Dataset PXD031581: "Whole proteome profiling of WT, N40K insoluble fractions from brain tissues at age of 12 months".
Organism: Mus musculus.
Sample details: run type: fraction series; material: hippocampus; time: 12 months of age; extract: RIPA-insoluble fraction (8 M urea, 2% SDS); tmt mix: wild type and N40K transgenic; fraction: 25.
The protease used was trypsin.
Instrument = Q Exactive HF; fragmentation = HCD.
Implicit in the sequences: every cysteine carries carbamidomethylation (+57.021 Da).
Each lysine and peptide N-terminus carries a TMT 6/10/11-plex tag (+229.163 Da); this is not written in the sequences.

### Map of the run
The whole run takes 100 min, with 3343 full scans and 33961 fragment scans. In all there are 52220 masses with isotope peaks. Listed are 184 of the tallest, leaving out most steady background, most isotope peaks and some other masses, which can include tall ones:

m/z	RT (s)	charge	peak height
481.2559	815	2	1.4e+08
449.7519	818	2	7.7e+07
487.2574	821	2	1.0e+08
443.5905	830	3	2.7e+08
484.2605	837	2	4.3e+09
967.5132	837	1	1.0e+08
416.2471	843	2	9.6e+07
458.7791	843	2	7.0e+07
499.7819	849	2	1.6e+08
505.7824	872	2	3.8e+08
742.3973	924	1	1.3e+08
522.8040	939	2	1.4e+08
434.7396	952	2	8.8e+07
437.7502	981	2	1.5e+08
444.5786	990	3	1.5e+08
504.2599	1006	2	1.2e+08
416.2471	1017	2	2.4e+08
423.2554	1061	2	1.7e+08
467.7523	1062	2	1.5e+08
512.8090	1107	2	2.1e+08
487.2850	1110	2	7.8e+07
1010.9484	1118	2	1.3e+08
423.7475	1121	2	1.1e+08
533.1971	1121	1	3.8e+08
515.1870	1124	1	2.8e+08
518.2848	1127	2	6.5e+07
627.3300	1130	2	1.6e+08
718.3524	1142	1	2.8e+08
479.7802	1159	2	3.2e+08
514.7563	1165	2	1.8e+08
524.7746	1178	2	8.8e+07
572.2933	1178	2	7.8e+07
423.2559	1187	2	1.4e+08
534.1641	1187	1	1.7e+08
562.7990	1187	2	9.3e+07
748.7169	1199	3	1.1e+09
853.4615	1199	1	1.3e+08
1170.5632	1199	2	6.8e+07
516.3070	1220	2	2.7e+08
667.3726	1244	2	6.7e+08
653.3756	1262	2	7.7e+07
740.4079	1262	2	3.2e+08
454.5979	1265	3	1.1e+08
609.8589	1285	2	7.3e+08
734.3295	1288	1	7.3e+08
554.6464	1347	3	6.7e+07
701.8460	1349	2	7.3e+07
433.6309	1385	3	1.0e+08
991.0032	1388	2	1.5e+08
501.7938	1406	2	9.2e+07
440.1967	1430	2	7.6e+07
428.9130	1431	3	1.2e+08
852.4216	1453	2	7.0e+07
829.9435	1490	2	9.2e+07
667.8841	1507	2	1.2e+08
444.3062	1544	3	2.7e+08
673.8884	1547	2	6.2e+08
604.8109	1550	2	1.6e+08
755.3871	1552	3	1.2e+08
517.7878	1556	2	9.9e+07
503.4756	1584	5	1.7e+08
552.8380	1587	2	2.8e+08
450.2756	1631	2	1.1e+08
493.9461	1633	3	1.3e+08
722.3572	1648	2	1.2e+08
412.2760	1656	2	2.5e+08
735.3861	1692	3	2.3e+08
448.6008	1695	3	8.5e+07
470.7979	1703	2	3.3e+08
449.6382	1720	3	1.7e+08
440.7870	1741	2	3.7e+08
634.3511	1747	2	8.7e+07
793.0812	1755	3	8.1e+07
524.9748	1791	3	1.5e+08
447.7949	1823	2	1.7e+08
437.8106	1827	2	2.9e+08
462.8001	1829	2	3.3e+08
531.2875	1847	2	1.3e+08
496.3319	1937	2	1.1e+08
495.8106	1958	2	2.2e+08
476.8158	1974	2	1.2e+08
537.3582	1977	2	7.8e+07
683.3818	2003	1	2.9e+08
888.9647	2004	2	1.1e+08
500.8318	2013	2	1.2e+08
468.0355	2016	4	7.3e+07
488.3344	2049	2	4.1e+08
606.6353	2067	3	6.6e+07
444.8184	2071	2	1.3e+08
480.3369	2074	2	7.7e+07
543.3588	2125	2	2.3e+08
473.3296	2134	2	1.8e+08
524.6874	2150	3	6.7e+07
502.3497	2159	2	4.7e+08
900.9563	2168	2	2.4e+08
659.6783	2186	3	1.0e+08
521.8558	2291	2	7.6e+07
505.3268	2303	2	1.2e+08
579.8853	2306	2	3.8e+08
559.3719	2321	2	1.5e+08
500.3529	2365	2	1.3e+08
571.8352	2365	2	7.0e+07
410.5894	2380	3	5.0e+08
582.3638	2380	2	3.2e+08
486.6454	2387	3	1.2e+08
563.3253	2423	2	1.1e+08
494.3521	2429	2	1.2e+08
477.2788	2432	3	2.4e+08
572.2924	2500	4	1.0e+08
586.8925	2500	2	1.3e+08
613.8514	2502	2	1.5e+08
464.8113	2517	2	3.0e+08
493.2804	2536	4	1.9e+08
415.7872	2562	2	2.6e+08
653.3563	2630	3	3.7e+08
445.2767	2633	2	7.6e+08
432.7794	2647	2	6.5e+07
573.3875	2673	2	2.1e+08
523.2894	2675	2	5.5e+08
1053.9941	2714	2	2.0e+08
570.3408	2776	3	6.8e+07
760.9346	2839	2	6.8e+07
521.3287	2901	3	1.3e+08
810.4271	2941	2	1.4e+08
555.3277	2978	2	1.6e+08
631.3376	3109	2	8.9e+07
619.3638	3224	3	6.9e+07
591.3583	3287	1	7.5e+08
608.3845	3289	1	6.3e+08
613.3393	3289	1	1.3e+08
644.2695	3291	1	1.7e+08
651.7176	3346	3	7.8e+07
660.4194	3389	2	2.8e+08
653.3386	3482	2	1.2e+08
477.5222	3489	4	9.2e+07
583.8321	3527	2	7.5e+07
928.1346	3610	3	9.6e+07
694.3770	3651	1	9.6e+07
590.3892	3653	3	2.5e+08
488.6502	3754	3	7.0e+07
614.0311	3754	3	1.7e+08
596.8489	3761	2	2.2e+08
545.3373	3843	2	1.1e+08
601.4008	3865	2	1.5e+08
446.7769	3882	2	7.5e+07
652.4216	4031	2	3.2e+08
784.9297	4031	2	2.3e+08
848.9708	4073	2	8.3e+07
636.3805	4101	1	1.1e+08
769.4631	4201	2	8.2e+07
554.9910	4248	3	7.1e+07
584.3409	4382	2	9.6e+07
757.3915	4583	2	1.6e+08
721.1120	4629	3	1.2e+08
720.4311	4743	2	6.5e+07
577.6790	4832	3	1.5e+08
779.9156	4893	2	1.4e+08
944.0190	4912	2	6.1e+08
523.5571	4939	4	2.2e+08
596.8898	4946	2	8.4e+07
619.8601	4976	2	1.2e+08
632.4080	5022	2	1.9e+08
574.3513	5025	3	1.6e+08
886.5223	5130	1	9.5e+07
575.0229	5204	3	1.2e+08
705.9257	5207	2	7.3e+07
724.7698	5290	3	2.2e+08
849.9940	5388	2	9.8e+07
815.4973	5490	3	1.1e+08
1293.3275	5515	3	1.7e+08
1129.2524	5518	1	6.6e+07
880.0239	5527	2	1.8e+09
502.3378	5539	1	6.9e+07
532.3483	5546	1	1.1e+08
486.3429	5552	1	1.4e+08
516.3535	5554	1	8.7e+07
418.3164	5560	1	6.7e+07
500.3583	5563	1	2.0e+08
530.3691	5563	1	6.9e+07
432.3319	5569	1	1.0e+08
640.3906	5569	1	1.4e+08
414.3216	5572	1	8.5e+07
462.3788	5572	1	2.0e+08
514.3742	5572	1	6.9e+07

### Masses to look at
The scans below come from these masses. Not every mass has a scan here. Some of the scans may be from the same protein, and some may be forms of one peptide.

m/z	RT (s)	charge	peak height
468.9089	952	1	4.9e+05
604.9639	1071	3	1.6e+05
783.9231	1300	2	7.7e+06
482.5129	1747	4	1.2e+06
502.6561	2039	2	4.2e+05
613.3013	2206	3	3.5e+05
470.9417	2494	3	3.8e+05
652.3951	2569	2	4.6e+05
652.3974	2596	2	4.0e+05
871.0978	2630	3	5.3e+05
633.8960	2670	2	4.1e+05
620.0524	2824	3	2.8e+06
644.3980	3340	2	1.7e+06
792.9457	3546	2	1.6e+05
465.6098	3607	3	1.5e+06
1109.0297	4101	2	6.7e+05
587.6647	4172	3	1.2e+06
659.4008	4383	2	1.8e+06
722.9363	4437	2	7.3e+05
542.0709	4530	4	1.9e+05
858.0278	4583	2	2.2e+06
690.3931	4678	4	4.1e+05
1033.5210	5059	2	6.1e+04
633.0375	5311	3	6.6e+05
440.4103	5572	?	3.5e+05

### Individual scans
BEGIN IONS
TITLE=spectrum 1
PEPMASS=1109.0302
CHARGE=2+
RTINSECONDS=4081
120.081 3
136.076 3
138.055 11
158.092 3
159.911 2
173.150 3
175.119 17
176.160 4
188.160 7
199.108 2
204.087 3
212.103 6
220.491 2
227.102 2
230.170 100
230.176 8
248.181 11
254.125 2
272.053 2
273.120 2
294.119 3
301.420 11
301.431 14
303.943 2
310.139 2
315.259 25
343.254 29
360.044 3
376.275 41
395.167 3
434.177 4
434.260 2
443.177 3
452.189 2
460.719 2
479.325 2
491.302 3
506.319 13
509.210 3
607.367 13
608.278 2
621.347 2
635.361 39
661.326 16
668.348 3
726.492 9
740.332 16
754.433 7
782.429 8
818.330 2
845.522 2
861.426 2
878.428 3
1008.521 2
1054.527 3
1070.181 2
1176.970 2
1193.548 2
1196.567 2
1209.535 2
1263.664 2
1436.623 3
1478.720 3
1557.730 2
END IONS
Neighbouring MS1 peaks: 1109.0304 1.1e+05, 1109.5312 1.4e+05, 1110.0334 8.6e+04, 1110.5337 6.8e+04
Fragment ions: 376.275 y1 +K; 491.302 y2 +N[Deamidated]; 878.428 y5 +EEE; 1209.535 y8 +TDD; 343.254 b1 +I; 506.319 b2 +Y; 635.361 b3 +E; 782.429 b4 +F; 1008.521 b6 +PE; 315.259 a1; 607.367 a3; 754.433 a4; 443.177 int(PETD); 120.081 immonium F; 136.076 immonium Y; 230.170 tag ion
What it could be:
1) IYEFPETDDEEEN[Deamidated]K (almost certain)

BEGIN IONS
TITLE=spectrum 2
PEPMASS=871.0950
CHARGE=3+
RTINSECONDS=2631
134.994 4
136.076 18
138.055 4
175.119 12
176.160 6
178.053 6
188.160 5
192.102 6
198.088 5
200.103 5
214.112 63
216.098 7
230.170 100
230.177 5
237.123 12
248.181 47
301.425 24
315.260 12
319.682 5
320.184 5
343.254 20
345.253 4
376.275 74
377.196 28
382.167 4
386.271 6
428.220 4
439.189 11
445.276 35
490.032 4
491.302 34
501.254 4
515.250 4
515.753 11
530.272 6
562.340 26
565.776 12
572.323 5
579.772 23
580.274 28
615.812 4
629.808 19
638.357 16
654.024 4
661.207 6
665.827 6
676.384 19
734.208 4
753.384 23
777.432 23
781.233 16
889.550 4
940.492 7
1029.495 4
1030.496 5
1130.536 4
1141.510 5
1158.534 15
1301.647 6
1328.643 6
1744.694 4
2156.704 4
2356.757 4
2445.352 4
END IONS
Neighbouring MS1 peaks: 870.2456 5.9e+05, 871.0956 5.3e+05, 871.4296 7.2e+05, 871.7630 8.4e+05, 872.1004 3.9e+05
Fragment ions: 376.275 y1 +K; 491.302 y2 +D; 562.340 y3 +A; 676.384 y4 +N; 777.432 y5 +T; 940.492 y6 +Y; 386.271 b1 +R; 638.357 b3 +HD; 319.682 b3++; 753.384 b4 +D; 377.196 b4++; 1029.495 b6 +FE; 515.250 b6++; 1158.534 b7 +E; 579.772 b7++; 1328.643 b9 +VA; 1141.510 b7-NH3; 1130.536 a7; 136.076 immonium Y; 230.170 tag ion; 580.274 b7++ iso1; 1030.496 b6 iso1
What it could be:
1) RHDDFEEVAQNTYTNADK (highly likely)

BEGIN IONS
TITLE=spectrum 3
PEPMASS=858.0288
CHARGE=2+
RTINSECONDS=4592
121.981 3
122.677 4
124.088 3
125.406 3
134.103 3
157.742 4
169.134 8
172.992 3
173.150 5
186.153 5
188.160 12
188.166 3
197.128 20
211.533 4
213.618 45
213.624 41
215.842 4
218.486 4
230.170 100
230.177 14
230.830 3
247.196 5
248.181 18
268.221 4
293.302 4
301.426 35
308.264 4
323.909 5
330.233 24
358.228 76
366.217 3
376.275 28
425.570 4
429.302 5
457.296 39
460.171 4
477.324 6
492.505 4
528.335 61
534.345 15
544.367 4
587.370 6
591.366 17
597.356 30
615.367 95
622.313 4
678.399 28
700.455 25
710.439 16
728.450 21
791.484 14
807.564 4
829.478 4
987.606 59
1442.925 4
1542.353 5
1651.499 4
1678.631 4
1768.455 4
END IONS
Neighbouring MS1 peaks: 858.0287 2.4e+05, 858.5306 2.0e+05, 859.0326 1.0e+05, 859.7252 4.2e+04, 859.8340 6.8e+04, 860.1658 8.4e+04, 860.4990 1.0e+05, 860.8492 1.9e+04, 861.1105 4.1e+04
Fragment ions: 376.275 y1 +K; 477.324 y2 +T; 534.345 y3 +G; 591.366 y4 +G; 678.399 y5 +S; 791.484 y6 +L; 987.606 y8 +PV; 358.228 b1 +Q; 457.296 b2 +V; 528.335 b3 +A; 615.367 b4 +S; 728.450 b5 +I; 597.356 b4-H2O; 710.439 b5-H2O; 330.233 a1; 429.302 a2; 587.370 a4; 700.455 a5; 169.134 int(PV-CO); 197.128 int(PV); 230.170 tag ion
What it could be:
1) QVASIPVLSGGTK (almost certain)

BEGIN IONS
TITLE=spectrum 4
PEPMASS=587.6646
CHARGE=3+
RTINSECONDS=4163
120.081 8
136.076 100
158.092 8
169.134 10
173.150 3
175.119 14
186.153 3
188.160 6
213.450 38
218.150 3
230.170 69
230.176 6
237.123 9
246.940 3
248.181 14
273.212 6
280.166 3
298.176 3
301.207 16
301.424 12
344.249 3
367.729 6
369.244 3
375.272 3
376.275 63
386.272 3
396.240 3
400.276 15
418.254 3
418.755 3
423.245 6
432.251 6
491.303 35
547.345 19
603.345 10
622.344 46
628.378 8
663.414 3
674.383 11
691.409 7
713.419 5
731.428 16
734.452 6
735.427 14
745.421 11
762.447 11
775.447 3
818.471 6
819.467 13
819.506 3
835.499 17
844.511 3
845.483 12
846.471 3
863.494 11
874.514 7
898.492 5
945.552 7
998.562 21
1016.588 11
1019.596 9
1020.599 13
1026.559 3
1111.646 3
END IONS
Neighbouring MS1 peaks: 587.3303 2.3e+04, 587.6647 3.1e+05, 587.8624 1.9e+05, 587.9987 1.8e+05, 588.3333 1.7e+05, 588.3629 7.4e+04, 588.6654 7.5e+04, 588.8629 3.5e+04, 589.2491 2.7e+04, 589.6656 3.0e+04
Fragment ions: 376.275 y1 +K; 491.303 y2 +D; 622.344 y3 +M; 735.427 y4 +L; 898.492 y5 +Y; 386.272 b1 +R; 691.409 b4 +FSA; 762.447 b5 +A; 863.494 b6 +T; 432.251 b6++; 1026.559 b7 +Y; 603.345 b3-NH3; 674.383 b4-NH3; 745.421 b5-NH3; 845.483 b6-H2O; 846.471 b6-NH3; 423.245 b6-H2O++; 663.414 a4; 734.452 a5; 835.499 a6; 998.562 a7; 120.081 immonium F; 136.076 immonium Y; 230.170 tag ion
What it could be:
1) RFSAATYLMDK (almost certain)

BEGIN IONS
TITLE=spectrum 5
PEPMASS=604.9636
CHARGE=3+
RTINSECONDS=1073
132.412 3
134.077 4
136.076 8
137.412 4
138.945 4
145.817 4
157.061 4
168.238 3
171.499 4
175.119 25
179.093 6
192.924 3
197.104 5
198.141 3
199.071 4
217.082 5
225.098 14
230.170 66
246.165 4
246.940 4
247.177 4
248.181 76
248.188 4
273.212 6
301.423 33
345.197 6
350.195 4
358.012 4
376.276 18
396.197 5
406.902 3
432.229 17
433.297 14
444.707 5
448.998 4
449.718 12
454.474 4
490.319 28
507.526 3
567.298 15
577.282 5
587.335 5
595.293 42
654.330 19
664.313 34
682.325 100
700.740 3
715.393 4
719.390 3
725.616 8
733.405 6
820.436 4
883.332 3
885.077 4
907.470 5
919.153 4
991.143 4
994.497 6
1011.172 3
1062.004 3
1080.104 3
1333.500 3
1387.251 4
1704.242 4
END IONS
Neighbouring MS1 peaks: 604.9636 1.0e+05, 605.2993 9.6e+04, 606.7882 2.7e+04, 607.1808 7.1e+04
Fragment ions: 376.276 y1 +K; 433.297 y2 +G; 490.319 y3 +G; 733.405 y5 +EN; 820.436 y6 +S; 907.470 y7 +S; 994.497 y8 +S; 345.197 b1 +D; 432.229 b2 +S; 595.293 b3 +Y; 682.325 b4 +S; 587.335 y4-NH3; 715.393 y5-H2O; 577.282 b3-H2O; 664.313 b4-H2O; 444.707 b6-H2O++; 567.298 a3; 654.330 a4; 197.104 int(SH-CO); 199.071 int(SE-H2O); 217.082 int(SE); 225.098 int(SH); 136.076 immonium Y; 230.170 tag ion
What it could be:
1) DSYSHSSSENGGK (almost certain)

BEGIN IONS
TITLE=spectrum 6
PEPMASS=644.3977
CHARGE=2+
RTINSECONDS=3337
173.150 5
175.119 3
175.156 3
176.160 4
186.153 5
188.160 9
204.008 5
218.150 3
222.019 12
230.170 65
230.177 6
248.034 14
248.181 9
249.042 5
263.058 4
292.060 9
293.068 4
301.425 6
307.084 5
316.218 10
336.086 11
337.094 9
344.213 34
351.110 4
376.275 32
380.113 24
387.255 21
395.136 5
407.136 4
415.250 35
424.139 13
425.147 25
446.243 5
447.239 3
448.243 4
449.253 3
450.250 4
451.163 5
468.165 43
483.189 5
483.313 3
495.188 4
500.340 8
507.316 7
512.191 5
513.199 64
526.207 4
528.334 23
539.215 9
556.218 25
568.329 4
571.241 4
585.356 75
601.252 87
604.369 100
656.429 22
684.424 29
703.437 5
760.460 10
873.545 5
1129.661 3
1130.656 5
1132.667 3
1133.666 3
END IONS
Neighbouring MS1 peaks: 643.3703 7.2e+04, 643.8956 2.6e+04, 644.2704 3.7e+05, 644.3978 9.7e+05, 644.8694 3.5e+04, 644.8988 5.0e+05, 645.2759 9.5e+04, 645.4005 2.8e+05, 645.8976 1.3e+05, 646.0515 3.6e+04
Fragment ions: 376.275 y1 +K; 507.316 y2 +M; 604.369 y3 +P; 703.437 y4 +V; 760.460 y5 +G; 873.545 y6 +L; 344.213 b1 +N; 415.250 b2 +A; 528.334 b3 +L; 585.356 b4 +G; 684.424 b5 +V; 568.329 b4-NH3; 316.218 a1; 387.255 a2; 500.340 a3; 656.429 a5; 230.170 tag ion
What it could be:
1) NALGVPMK (almost certain)

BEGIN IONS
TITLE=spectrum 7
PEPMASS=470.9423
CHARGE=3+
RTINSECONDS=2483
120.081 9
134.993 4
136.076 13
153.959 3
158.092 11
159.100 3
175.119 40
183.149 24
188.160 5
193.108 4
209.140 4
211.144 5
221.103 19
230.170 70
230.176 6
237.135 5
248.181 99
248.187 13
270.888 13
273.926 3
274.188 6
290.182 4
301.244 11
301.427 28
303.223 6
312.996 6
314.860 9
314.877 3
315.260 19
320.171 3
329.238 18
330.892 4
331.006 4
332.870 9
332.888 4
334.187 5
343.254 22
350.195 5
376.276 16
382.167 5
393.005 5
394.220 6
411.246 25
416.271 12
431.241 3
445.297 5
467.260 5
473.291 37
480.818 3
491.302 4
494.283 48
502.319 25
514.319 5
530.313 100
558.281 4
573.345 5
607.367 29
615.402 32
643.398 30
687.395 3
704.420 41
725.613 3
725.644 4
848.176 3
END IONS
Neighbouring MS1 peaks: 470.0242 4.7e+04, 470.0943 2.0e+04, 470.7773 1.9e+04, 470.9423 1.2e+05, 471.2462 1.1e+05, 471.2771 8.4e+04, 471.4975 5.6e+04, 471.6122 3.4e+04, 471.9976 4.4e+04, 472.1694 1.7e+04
Fragment ions: 175.119 y1 +R; 274.188 y2 +V; 411.246 y3 +H; 558.281 y4 +M[Oxidation]; 329.238 b1 +V; 416.271 b2 +S; 473.291 b3 +G; 530.313 b4 +G; 643.398 b5 +L; 158.092 y1-NH3; 394.220 y3-NH3; 494.283 y4-CH4SO; 607.367 y5-CH4SO; 704.420 y6-CH4SO; 301.244 a1; 445.297 a3; 502.319 a4; 615.402 a5; 230.170 tag ion
What it could be:
1) VSGGLPLM[Oxidation]HVR (almost certain)

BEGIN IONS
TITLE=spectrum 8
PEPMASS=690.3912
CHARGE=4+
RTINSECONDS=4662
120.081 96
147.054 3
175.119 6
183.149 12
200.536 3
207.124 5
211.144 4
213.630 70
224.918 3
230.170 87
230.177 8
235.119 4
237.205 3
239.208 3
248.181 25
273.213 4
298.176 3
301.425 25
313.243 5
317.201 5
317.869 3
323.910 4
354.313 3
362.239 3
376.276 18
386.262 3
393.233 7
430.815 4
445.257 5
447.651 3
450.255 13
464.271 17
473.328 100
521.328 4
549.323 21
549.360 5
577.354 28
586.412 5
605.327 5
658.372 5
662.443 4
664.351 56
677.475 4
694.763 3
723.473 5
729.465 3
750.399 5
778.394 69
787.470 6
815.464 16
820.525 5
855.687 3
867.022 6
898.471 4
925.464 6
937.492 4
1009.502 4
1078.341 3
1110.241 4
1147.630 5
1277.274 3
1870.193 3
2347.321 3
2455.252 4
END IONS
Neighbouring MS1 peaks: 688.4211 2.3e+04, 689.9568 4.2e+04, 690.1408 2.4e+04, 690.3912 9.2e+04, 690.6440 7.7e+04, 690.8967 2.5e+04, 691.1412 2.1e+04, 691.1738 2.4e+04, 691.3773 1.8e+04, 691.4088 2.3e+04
Fragment ions: 376.276 y1 +K; 473.328 y2 +P; 586.412 y3 +L; 723.473 y4 +H; 362.239 y4++; 820.525 y5 +P; 393.233 b1 +Y; 450.255 b2 +G; 549.323 b3 +V; 664.351 b4 +D; 778.394 b5 +N; 925.464 b6 +F; 521.328 a3; 750.399 a5; 183.149 int(PI-CO); 207.124 int(PH-CO); 211.144 int(PI); 235.119 int(PH); 298.176 int(PIS); 445.257 int(PPHL); 605.327 int(SCK); 815.464 int(PISCK); 120.081 immonium F; 230.170 tag ion
What it could be:
1) YGVDNFTPISCKPPHLPK selected as M+1 (almost certain)

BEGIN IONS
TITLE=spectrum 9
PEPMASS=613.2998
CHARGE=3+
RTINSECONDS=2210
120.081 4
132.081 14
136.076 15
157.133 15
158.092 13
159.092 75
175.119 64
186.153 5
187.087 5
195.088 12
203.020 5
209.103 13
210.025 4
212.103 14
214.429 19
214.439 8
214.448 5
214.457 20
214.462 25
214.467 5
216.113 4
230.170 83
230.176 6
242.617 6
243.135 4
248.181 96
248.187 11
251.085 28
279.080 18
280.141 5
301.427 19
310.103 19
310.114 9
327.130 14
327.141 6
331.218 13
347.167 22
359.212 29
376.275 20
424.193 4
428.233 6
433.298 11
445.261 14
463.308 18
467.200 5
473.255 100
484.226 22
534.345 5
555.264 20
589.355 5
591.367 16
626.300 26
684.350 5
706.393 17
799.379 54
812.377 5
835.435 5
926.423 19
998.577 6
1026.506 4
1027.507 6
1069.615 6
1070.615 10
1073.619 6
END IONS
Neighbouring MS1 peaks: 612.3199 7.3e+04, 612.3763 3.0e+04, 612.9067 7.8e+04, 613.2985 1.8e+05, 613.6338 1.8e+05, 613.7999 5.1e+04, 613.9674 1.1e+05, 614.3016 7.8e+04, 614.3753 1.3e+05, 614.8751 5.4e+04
Fragment ions: 175.119 y1 +R; 347.167 y3 +GD; 484.226 y4 +H; 242.617 y4++; 555.264 y5 +A; 626.300 y6 +A; 812.377 y7 +W; 926.423 y9 +GG; 359.212 b1 +E; 473.255 b2 +N; 684.350 b4 +PN; 799.379 b5 +D; 1026.506 b8 +LGG; 158.092 y1-NH3; 467.200 y4-NH3; 331.218 a1; 445.261 a2; 195.088 int(HG); 209.103 int(AH); 212.103 int(NP); 280.141 int(AAH); 310.114 int(HGD); 327.130 int(PND); 159.092 immonium W; 230.170 tag ion; 1027.507 b8 iso1
What it could be:
1) ENPNDLGGWAAHGDR (almost certain)

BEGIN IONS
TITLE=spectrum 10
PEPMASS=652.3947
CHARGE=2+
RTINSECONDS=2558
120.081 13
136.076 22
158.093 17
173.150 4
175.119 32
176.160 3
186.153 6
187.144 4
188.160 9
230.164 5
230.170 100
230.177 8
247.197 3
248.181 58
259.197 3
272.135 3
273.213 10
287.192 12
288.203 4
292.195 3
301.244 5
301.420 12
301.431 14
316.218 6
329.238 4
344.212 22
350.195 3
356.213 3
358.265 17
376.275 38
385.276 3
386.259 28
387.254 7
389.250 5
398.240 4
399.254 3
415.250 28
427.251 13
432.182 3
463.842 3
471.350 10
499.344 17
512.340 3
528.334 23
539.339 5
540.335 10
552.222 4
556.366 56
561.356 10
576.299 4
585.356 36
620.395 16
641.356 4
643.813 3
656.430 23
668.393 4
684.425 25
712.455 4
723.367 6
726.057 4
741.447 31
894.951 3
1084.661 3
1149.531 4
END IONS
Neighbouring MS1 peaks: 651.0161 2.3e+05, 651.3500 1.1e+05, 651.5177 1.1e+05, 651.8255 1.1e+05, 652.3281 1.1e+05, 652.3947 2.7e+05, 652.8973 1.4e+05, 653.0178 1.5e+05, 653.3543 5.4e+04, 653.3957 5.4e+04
Against scan 6, the neutral mass is about 15.99 Da heavier. The peaks in common include that scan's b1, b2, b3, b4, b5 and y1.
Fragment ions: 376.275 y1 +K; 344.212 b1 +N; 415.250 b2 +A; 528.334 b3 +L; 585.356 b4 +G; 684.425 b5 +V; 358.265 y1-H2O; 556.366 y3-CH4SO; 712.455 y5-CH4SO; 316.218 a1; 387.254 a2; 656.430 a5; 620.395 precursor-CH4SO++; 230.170 tag ion
What it could be:
1) NALGVPM[Oxidation]K (almost certain)

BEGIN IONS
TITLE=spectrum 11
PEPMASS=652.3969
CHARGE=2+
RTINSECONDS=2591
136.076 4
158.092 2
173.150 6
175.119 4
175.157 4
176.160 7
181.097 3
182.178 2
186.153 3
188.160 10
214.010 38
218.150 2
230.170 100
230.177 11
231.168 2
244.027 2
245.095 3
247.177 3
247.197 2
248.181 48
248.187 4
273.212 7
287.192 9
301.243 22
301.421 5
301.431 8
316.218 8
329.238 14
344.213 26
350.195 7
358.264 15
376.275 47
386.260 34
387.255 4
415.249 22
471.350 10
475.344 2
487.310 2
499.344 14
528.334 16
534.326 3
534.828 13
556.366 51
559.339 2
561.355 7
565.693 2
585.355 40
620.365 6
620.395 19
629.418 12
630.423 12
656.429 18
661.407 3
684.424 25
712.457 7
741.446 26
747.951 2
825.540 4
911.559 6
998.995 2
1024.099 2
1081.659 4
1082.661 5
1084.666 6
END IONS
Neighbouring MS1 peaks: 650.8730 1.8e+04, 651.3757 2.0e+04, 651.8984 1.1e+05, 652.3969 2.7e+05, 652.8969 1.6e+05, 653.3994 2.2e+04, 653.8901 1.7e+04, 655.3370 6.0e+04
The same precursor as scan 10. Recurring here: that scan's b1, b2, b3, b4, b5 and y1.
Fragment ions: 376.275 y1 +K; 620.365 y3 +PM[Oxidation]; 344.213 b1 +N; 415.249 b2 +A; 528.334 b3 +L; 585.355 b4 +G; 684.424 b5 +V; 358.264 y1-H2O; 556.366 y3-CH4SO; 712.457 y5-CH4SO; 825.540 y6-CH4SO; 316.218 a1; 387.255 a2; 656.429 a5; 620.395 precursor-CH4SO++; 230.170 tag ion
What it could be:
1) NALGVPM[Oxidation]K (almost certain)

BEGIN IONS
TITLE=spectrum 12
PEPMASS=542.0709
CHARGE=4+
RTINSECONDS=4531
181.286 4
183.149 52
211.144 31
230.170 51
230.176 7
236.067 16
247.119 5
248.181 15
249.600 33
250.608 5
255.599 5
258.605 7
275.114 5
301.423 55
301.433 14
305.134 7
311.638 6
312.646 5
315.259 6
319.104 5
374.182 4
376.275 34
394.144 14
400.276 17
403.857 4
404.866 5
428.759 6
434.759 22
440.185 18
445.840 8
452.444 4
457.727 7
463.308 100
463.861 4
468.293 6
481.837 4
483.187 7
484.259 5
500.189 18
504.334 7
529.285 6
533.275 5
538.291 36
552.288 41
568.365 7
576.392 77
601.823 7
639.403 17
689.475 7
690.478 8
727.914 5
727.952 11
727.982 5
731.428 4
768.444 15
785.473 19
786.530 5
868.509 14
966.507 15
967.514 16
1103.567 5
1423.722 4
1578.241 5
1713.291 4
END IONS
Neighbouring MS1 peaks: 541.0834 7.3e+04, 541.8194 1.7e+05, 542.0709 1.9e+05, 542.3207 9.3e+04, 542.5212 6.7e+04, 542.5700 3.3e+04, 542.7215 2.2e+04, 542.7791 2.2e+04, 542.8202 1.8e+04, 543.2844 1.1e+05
Fragment ions: 376.275 y1 +K; 463.308 y2 +S; 576.392 y3 +L; 689.475 y4 +L; 786.530 y5 +P; 400.276 b2 +LG; 568.365 b4 +PA; 639.403 b5 +A; 768.444 b6 +E; 966.507 b8-CH4SO; 1103.567 b9-CH4SO; 315.259 a1; 230.170 tag ion; 967.514 b8-CH4SO iso1
What it could be:
1) LGPAAEM[Oxidation]DHVIPLLSK (highly likely)

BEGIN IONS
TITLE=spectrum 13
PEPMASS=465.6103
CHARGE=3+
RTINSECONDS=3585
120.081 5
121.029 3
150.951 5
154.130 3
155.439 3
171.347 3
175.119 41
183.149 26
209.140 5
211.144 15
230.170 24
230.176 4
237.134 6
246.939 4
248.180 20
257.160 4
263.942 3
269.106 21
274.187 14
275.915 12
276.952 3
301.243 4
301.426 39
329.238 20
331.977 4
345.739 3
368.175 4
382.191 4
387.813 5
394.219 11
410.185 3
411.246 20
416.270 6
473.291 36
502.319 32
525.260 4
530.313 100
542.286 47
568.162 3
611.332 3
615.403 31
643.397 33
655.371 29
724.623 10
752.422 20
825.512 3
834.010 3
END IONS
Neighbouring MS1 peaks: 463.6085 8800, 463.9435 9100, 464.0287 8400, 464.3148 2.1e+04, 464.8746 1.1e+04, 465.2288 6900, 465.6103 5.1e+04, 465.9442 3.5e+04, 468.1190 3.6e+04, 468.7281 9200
Against scan 7, this peptide measures about 16.00 Da lighter. Recurring here: that scan's b1, b2, b3, b4, b5, y1, y2 and y3. Shifted by that mass: that scan's y4 to 542.286.
Fragment ions: 175.119 y1 +R; 274.187 y2 +V; 411.246 y3 +H; 542.286 y4 +M; 655.371 y5 +L; 752.422 y6 +P; 329.238 b1 +V; 416.270 b2 +S; 473.291 b3 +G; 530.313 b4 +G; 643.397 b5 +L; 257.160 y2-NH3; 394.219 y3-NH3; 525.260 y4-NH3; 301.243 a1; 502.319 a4; 615.403 a5; 183.149 int(LP-CO); 209.140 int(HV-CO); 211.144 int(LP); 237.134 int(HV); 269.106 int(MH); 368.175 int(MHV); 382.191 int(LMH); 230.170 tag ion
What it could be:
1) VSGGLPLMHVR (almost certain)

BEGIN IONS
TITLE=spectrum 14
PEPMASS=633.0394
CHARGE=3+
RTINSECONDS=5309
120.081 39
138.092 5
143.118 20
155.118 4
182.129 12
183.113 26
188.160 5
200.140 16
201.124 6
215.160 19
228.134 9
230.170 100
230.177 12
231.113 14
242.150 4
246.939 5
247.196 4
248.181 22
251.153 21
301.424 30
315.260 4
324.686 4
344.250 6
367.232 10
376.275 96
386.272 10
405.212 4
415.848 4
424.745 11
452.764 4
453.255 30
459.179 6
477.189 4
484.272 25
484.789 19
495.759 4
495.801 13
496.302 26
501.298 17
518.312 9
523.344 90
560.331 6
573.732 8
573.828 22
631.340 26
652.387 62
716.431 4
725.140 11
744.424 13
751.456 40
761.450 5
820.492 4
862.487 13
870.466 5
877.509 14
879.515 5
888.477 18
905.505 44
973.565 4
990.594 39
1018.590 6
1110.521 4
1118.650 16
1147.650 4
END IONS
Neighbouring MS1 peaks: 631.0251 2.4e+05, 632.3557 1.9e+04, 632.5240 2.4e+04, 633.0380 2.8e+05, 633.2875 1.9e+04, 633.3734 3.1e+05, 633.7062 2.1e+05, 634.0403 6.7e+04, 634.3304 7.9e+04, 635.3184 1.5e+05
Fragment ions: 376.275 y1 +K; 523.344 y2 +F; 652.387 y3 +E; 751.456 y4 +V; 879.515 y5 +Q; 386.272 b1 +R; 501.298 b2 +D; 251.153 b2++; 324.686 b3++ +F; 761.450 b4 +L; 424.745 b5++ +S; 905.505 b6 +G; 453.255 b6++; 1018.590 b7 +I; 573.828 b8++ +Q; 862.487 y5-NH3; 1118.650 y8-H2O; 484.272 b2-NH3; 242.150 b2-H2O++; 631.340 b3-NH3; 744.424 b4-NH3; 888.477 b6-NH3; 877.509 a6; 990.594 a7; 183.113 int(LS-H2O); 200.140 int(QV-CO); 201.124 int(LS); 228.134 int(QV); 405.212 int(FLSG); 120.081 immonium F; 230.170 tag ion
What it could be:
1) RDFLSGIQVEFK (almost certain)

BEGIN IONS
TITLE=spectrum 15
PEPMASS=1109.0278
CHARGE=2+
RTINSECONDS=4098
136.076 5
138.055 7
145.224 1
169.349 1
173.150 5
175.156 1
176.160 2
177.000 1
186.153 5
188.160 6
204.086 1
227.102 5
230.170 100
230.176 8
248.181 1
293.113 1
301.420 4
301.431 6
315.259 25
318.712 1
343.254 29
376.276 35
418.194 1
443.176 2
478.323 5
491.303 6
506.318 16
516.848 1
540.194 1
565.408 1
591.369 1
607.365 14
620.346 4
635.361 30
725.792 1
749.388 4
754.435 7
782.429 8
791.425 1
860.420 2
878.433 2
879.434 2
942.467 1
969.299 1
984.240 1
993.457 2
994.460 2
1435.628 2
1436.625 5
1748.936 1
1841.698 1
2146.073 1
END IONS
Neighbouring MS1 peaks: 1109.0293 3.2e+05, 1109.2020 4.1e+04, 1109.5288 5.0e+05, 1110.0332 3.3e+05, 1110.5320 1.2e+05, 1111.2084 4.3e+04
Same precursor as scan 1 and at about the same time. Shared peaks include that scan's b1, b2, b3, b4, y1, y2 and y5.
Fragment ions: 376.276 y1 +K; 491.303 y2 +N[Deamidated]; 620.346 y3 +E; 749.388 y4 +E; 878.433 y5 +E; 993.457 y6 +D; 1435.628 y10; 343.254 b1 +I; 506.318 b2 +Y; 635.361 b3 +E; 782.429 b4 +F; 860.420 y5-H2O; 315.259 a1; 478.323 a2; 607.365 a3; 754.435 a4; 227.102 int(PE); 293.113 int(YE); 443.176 int(PETD); 136.076 immonium Y; 230.170 tag ion; 879.434 y5 iso1; 994.460 y6 iso1
What it could be:
1) IYEFPETDDEEEN[Deamidated]K (almost certain)

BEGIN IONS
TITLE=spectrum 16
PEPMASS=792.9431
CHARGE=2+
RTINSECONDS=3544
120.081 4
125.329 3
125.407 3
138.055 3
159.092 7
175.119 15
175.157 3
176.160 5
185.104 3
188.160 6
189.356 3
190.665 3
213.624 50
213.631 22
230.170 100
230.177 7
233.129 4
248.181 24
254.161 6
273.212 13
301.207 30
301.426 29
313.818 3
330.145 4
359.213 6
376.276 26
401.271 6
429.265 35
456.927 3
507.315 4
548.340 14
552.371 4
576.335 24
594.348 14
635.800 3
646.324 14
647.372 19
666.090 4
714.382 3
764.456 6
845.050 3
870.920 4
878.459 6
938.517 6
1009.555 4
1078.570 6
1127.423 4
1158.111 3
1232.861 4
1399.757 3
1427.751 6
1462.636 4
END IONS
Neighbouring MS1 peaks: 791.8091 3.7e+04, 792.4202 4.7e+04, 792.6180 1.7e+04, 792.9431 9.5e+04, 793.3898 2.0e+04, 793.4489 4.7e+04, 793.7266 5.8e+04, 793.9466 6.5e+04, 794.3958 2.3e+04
Fragment ions: 376.276 y1 +K; 507.315 y2 +M; 594.348 y3 +S; 764.456 y5 +GL; 938.517 y7 +SS; 1009.555 y8 +A; 301.207 b1 +A; 429.265 b2 +Q; 576.335 b3 +F; 647.372 b4 +A; 878.459 b7 +SSG; 1078.570 b9 +LS; 273.212 a1; 401.271 a2; 548.340 a3; 120.081 immonium F; 230.170 tag ion
What it could be:
1) AQFASSGLSMK (almost certain)

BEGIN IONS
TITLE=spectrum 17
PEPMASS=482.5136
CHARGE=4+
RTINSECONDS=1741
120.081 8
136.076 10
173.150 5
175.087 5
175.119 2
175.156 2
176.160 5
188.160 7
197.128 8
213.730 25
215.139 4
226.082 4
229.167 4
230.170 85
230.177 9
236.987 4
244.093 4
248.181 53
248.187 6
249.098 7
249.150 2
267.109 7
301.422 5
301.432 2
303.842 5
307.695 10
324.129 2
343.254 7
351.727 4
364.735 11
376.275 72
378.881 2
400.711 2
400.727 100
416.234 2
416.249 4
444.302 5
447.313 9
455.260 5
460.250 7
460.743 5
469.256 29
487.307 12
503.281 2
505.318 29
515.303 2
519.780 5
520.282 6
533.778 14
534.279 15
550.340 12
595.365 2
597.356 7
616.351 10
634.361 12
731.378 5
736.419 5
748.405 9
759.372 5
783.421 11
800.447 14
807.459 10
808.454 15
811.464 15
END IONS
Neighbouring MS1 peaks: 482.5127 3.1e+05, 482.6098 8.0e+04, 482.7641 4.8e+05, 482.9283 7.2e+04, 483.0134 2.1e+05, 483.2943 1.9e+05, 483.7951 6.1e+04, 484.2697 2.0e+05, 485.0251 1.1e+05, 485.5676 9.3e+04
Fragment ions: 376.275 y1 +K; 505.318 y2 +E; 634.361 y3 +E; 748.405 y4 +N; 343.254 b1 +L; 307.695 b3++ +RD; 800.447 b5 +AN[Deamidated]; 400.727 b5++; 469.256 b6++ +H; 533.778 b7++ +E; 487.307 y2-H2O; 616.351 y3-H2O; 731.378 y4-NH3; 597.356 b3-NH3; 783.421 b5-NH3; 460.250 b6-H2O++; 460.743 b6-NH3++; 226.082 int(NE-H2O); 244.093 int(NE); 249.098 int(HE-H2O); 267.109 int(HE); 324.129 int(AN[Deamidated]H); 230.170 tag ion; 534.279 b7++ iso1
What it could be:
1) LRDAN[Deamidated]HEINEEK (almost certain)

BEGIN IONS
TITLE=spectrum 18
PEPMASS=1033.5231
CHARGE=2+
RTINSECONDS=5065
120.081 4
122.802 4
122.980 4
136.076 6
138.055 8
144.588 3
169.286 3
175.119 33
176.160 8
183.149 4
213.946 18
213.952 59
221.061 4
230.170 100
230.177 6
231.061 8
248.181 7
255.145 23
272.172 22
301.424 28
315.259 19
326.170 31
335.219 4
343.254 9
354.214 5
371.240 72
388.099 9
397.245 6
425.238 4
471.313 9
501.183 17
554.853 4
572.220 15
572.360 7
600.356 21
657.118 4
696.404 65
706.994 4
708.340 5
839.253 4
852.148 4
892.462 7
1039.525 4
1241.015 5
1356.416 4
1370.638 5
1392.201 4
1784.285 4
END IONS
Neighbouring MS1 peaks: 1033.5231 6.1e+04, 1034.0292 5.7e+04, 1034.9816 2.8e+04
Fragment ions: 175.119 y1 +R; 272.172 y2 +P; 371.240 y3 +V; 696.404 y6 +PID; 343.254 b1 +I; 471.313 b2 +Q; 600.356 b3 +E; 892.462 b5 +YE; 1039.525 b6 +F; 1370.638 b9 +TDD; 255.145 y2-NH3; 354.214 y3-NH3; 315.259 a1; 572.360 a3; 231.061 int(DD); 326.170 int(DPI); 425.238 int(PIDV); 120.081 immonium F; 136.076 immonium Y; 230.170 tag ion
What it could be:
1) IQEYEFTDDPIDVPR (almost certain)

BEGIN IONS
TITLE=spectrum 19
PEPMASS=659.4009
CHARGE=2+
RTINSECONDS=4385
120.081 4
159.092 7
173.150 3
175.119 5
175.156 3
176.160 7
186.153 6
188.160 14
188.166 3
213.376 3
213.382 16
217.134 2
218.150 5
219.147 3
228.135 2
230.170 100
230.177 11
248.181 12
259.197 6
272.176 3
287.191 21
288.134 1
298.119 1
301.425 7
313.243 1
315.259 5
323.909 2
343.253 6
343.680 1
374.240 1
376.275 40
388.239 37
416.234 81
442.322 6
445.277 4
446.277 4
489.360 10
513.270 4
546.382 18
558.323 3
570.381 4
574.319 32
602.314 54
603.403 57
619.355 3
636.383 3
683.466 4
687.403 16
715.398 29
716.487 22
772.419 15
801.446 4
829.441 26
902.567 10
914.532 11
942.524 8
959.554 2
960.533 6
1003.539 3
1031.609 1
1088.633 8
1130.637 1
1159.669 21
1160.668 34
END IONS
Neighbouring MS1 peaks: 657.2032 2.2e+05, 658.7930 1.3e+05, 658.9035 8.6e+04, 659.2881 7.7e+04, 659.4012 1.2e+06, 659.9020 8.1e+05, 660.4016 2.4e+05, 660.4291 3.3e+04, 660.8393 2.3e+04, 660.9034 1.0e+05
Fragment ions: 376.275 y1 +K; 489.360 y2 +L; 546.382 y3 +G; 603.403 y4 +G; 716.487 y5 +L; 902.567 y6 +W; 1031.609 y7 +E; 287.191 b1 +G; 416.234 b2 +E; 602.314 b3 +W; 715.398 b4 +L; 772.419 b5 +G; 829.441 b6 +G; 942.524 b7 +L; 259.197 a1; 388.239 a2; 574.319 a3; 687.403 a4; 801.446 a6; 914.532 a7; 228.135 int(LGG); 159.092 immonium W; 230.170 tag ion
What it could be:
1) GEWLGGLK (almost certain)

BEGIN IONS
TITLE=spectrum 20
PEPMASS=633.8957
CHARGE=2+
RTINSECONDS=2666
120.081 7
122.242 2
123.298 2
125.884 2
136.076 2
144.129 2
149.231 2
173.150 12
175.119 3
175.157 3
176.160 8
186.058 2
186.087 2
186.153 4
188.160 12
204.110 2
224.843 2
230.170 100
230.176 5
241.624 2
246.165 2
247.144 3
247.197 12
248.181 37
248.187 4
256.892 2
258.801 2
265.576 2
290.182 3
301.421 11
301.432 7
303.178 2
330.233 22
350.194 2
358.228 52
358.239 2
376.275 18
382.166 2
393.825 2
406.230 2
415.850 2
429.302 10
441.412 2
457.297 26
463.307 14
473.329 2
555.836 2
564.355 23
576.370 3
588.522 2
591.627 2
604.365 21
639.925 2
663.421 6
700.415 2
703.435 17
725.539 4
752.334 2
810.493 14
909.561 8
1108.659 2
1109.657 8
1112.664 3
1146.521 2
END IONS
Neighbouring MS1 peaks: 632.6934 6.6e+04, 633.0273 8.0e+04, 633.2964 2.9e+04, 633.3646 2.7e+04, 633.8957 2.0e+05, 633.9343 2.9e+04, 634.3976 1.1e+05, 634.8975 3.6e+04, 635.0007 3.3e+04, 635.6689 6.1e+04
Fragment ions: 376.275 y1 +K; 463.307 y2 +S; 564.355 y3 +T; 663.421 y4 +V; 810.493 y5 +F; 909.561 y6 +V; 358.228 b1 +Q; 457.297 b2 +V; 604.365 b3 +F; 703.435 b4 +V; 330.233 a1; 429.302 a2; 576.370 a3; 247.144 int(VF); 120.081 immonium F; 230.170 tag ion
What it could be:
1) QVFVTSK (almost certain)

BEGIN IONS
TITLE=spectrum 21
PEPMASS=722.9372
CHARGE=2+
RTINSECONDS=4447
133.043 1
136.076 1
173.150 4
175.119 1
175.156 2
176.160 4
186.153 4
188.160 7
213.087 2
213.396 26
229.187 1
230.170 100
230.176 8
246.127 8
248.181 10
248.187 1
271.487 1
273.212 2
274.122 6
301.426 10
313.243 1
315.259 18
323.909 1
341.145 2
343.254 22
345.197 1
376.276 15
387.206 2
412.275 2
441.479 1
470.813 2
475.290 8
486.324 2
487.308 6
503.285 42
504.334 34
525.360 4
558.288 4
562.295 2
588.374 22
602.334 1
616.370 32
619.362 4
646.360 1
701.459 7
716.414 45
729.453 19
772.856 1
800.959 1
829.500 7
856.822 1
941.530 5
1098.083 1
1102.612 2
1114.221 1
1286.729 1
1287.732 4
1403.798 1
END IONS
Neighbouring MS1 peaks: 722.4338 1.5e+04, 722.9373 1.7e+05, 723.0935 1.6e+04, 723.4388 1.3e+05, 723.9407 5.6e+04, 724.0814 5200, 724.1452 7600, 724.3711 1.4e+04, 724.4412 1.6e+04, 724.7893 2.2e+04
Fragment ions: 376.276 y1 +K; 504.334 y2 +Q; 619.362 y3 +D; 716.414 y4 +P; 829.500 y5 +L; 1102.612 y7 +CL; 343.254 b1 +I; 503.285 b2 +C; 616.370 b3 +L; 729.453 b4 +L; 941.530 b6 +PD; 486.324 y2-H2O; 487.308 y2-NH3; 602.334 y3-NH3; 315.259 a1; 475.290 a2; 588.374 a3; 701.459 a4; 213.087 int(PD); 246.127 int(CL-CO); 274.122 int(CL); 341.145 int(PDQ); 387.206 int(CLL); 133.043 immonium C(cam); 230.170 tag ion
What it could be:
1) ICLLPDQK (almost certain)

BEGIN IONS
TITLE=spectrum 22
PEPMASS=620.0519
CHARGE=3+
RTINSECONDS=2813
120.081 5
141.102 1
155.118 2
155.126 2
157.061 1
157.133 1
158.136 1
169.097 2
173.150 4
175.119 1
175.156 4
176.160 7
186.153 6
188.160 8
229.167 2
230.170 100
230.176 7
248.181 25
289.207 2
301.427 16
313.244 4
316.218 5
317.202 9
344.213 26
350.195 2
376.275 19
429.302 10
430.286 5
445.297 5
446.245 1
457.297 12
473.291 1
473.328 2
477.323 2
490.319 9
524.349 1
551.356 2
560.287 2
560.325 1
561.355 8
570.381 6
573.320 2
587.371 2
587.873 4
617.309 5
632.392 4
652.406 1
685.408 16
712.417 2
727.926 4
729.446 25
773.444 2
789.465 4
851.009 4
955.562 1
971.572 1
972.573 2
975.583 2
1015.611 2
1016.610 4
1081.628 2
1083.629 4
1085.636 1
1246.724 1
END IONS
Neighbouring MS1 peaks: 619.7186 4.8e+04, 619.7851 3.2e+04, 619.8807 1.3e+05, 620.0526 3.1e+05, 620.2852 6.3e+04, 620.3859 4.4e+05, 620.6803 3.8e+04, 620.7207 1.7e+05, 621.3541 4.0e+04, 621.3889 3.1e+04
Fragment ions: 376.275 y1 +K; 490.319 y2 +N; 561.355 y3 +A; 632.392 y4 +A; 729.446 y5 +P; 587.371 y7++ +SK; 344.213 b1 +N; 457.297 b2 +I; 570.381 b3 +L; 685.408 b4 +D; 473.291 y2-NH3; 712.417 y5-NH3; 316.218 a1; 429.302 a2; 560.325 int(DSK); 230.170 tag ion
What it could be:
1) NILDSKPAANK (almost certain)

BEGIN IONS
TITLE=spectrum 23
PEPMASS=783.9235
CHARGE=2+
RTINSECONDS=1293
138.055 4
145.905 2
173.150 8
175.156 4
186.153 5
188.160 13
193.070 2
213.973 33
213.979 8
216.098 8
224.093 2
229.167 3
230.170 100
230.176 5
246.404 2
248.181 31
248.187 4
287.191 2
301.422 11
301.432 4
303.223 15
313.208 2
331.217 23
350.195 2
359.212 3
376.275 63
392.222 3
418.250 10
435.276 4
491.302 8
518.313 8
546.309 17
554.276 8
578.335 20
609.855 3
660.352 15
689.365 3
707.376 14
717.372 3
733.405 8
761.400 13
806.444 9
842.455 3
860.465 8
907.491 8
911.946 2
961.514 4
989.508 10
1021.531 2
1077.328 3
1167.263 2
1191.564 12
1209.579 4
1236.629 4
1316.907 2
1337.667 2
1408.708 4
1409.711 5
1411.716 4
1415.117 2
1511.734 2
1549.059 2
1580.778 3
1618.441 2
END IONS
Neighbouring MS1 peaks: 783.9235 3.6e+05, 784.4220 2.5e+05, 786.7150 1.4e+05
Fragment ions: 376.275 y1 +K; 491.302 y2 +D; 578.335 y3 +S; 707.376 y4 +E; 806.444 y5 +V; 907.491 y6 +T; 1021.531 y7 +N; 1236.629 y9 +SQ; 331.217 b1 +T; 418.250 b2 +S; 546.309 b3 +Q; 660.352 b4 +N; 761.400 b5 +T; 860.465 b6 +V; 989.508 b7 +E; 1191.564 b9 +SD; 689.365 y4-H2O; 842.455 b6-H2O; 303.223 a1; 518.313 a3; 733.405 a5; 961.514 a7; 216.098 int(SQ); 230.170 tag ion
What it could be:
1) TSQNTVESDK (almost certain)

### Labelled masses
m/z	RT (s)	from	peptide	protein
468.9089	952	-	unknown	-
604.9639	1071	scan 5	DSYSHSSSENGGK	Kalrn
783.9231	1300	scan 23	TSQNTVESDK	Kalrn
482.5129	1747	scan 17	LRDAN[Deamidated]HEINEEK	Kalrn
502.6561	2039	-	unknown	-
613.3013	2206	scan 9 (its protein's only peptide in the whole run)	ENPNDLGGWAAHGDR	Rtn3 (rests on one peptide)
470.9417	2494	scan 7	VSGGLPLM[Oxidation]HVR	Vps13c
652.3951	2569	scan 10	NALGVPM[Oxidation]K	Vps13c
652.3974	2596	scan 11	NALGVPM[Oxidation]K	Vps13c
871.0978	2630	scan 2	RHDDFEEVAQNTYTNADK	Kalrn
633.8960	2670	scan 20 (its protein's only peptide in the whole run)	QVFVTSK	Lrp1b (or a close relative) (rests on one peptide)
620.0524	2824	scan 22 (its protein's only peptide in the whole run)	NILDSKPAANK	Coro1c (rests on one peptide)
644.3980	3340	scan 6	NALGVPMK	Vps13c
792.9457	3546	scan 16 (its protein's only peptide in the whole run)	AQFASSGLSMK	Cog1 (rests on one peptide)
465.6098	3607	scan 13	VSGGLPLMHVR	Vps13c
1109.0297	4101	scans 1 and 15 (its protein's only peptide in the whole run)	IYEFPETDDEEEN[Deamidated]K	Septin7 (rests on one peptide)
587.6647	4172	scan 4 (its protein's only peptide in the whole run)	RFSAATYLMDK	Rab3gap2 (rests on one peptide)
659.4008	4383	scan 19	GEWLGGLK	Jph4
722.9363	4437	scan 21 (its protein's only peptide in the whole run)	ICLLPDQK	Syt17 (rests on one peptide)
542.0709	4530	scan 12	LGPAAEM[Oxidation]DHVIPLLSK	Kalrn
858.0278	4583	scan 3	QVASIPVLSGGTK	Vps13c
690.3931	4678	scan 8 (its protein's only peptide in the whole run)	YGVDNFTPISCKPPHLPK selected as M+1	Efhc2 (rests on one peptide)
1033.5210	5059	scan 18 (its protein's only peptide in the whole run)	IQEYEFTDDPIDVPR	Tada3 (rests on one peptide)
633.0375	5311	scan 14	RDFLSGIQVEFK	Vps13c
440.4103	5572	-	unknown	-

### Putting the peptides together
- Scans 2, 5, 12, 17 and 23: 5 peptides of Kalirin (Kalrn, A2CG49). These scans cover residues 561-578, 1012-1027, 1237-1248, 1607-1616 and 1698-1710 of its 2964 residues.
- Scans 3, 6, 7, 10, 11, 13 and 14: 4 peptides of Intermembrane lipid transfer protein VPS13C (Vps13c, Q8BX70). These scans cover residues 805-815, 845-857, 2423-2430 and 3176-3187 of its 3748 residues.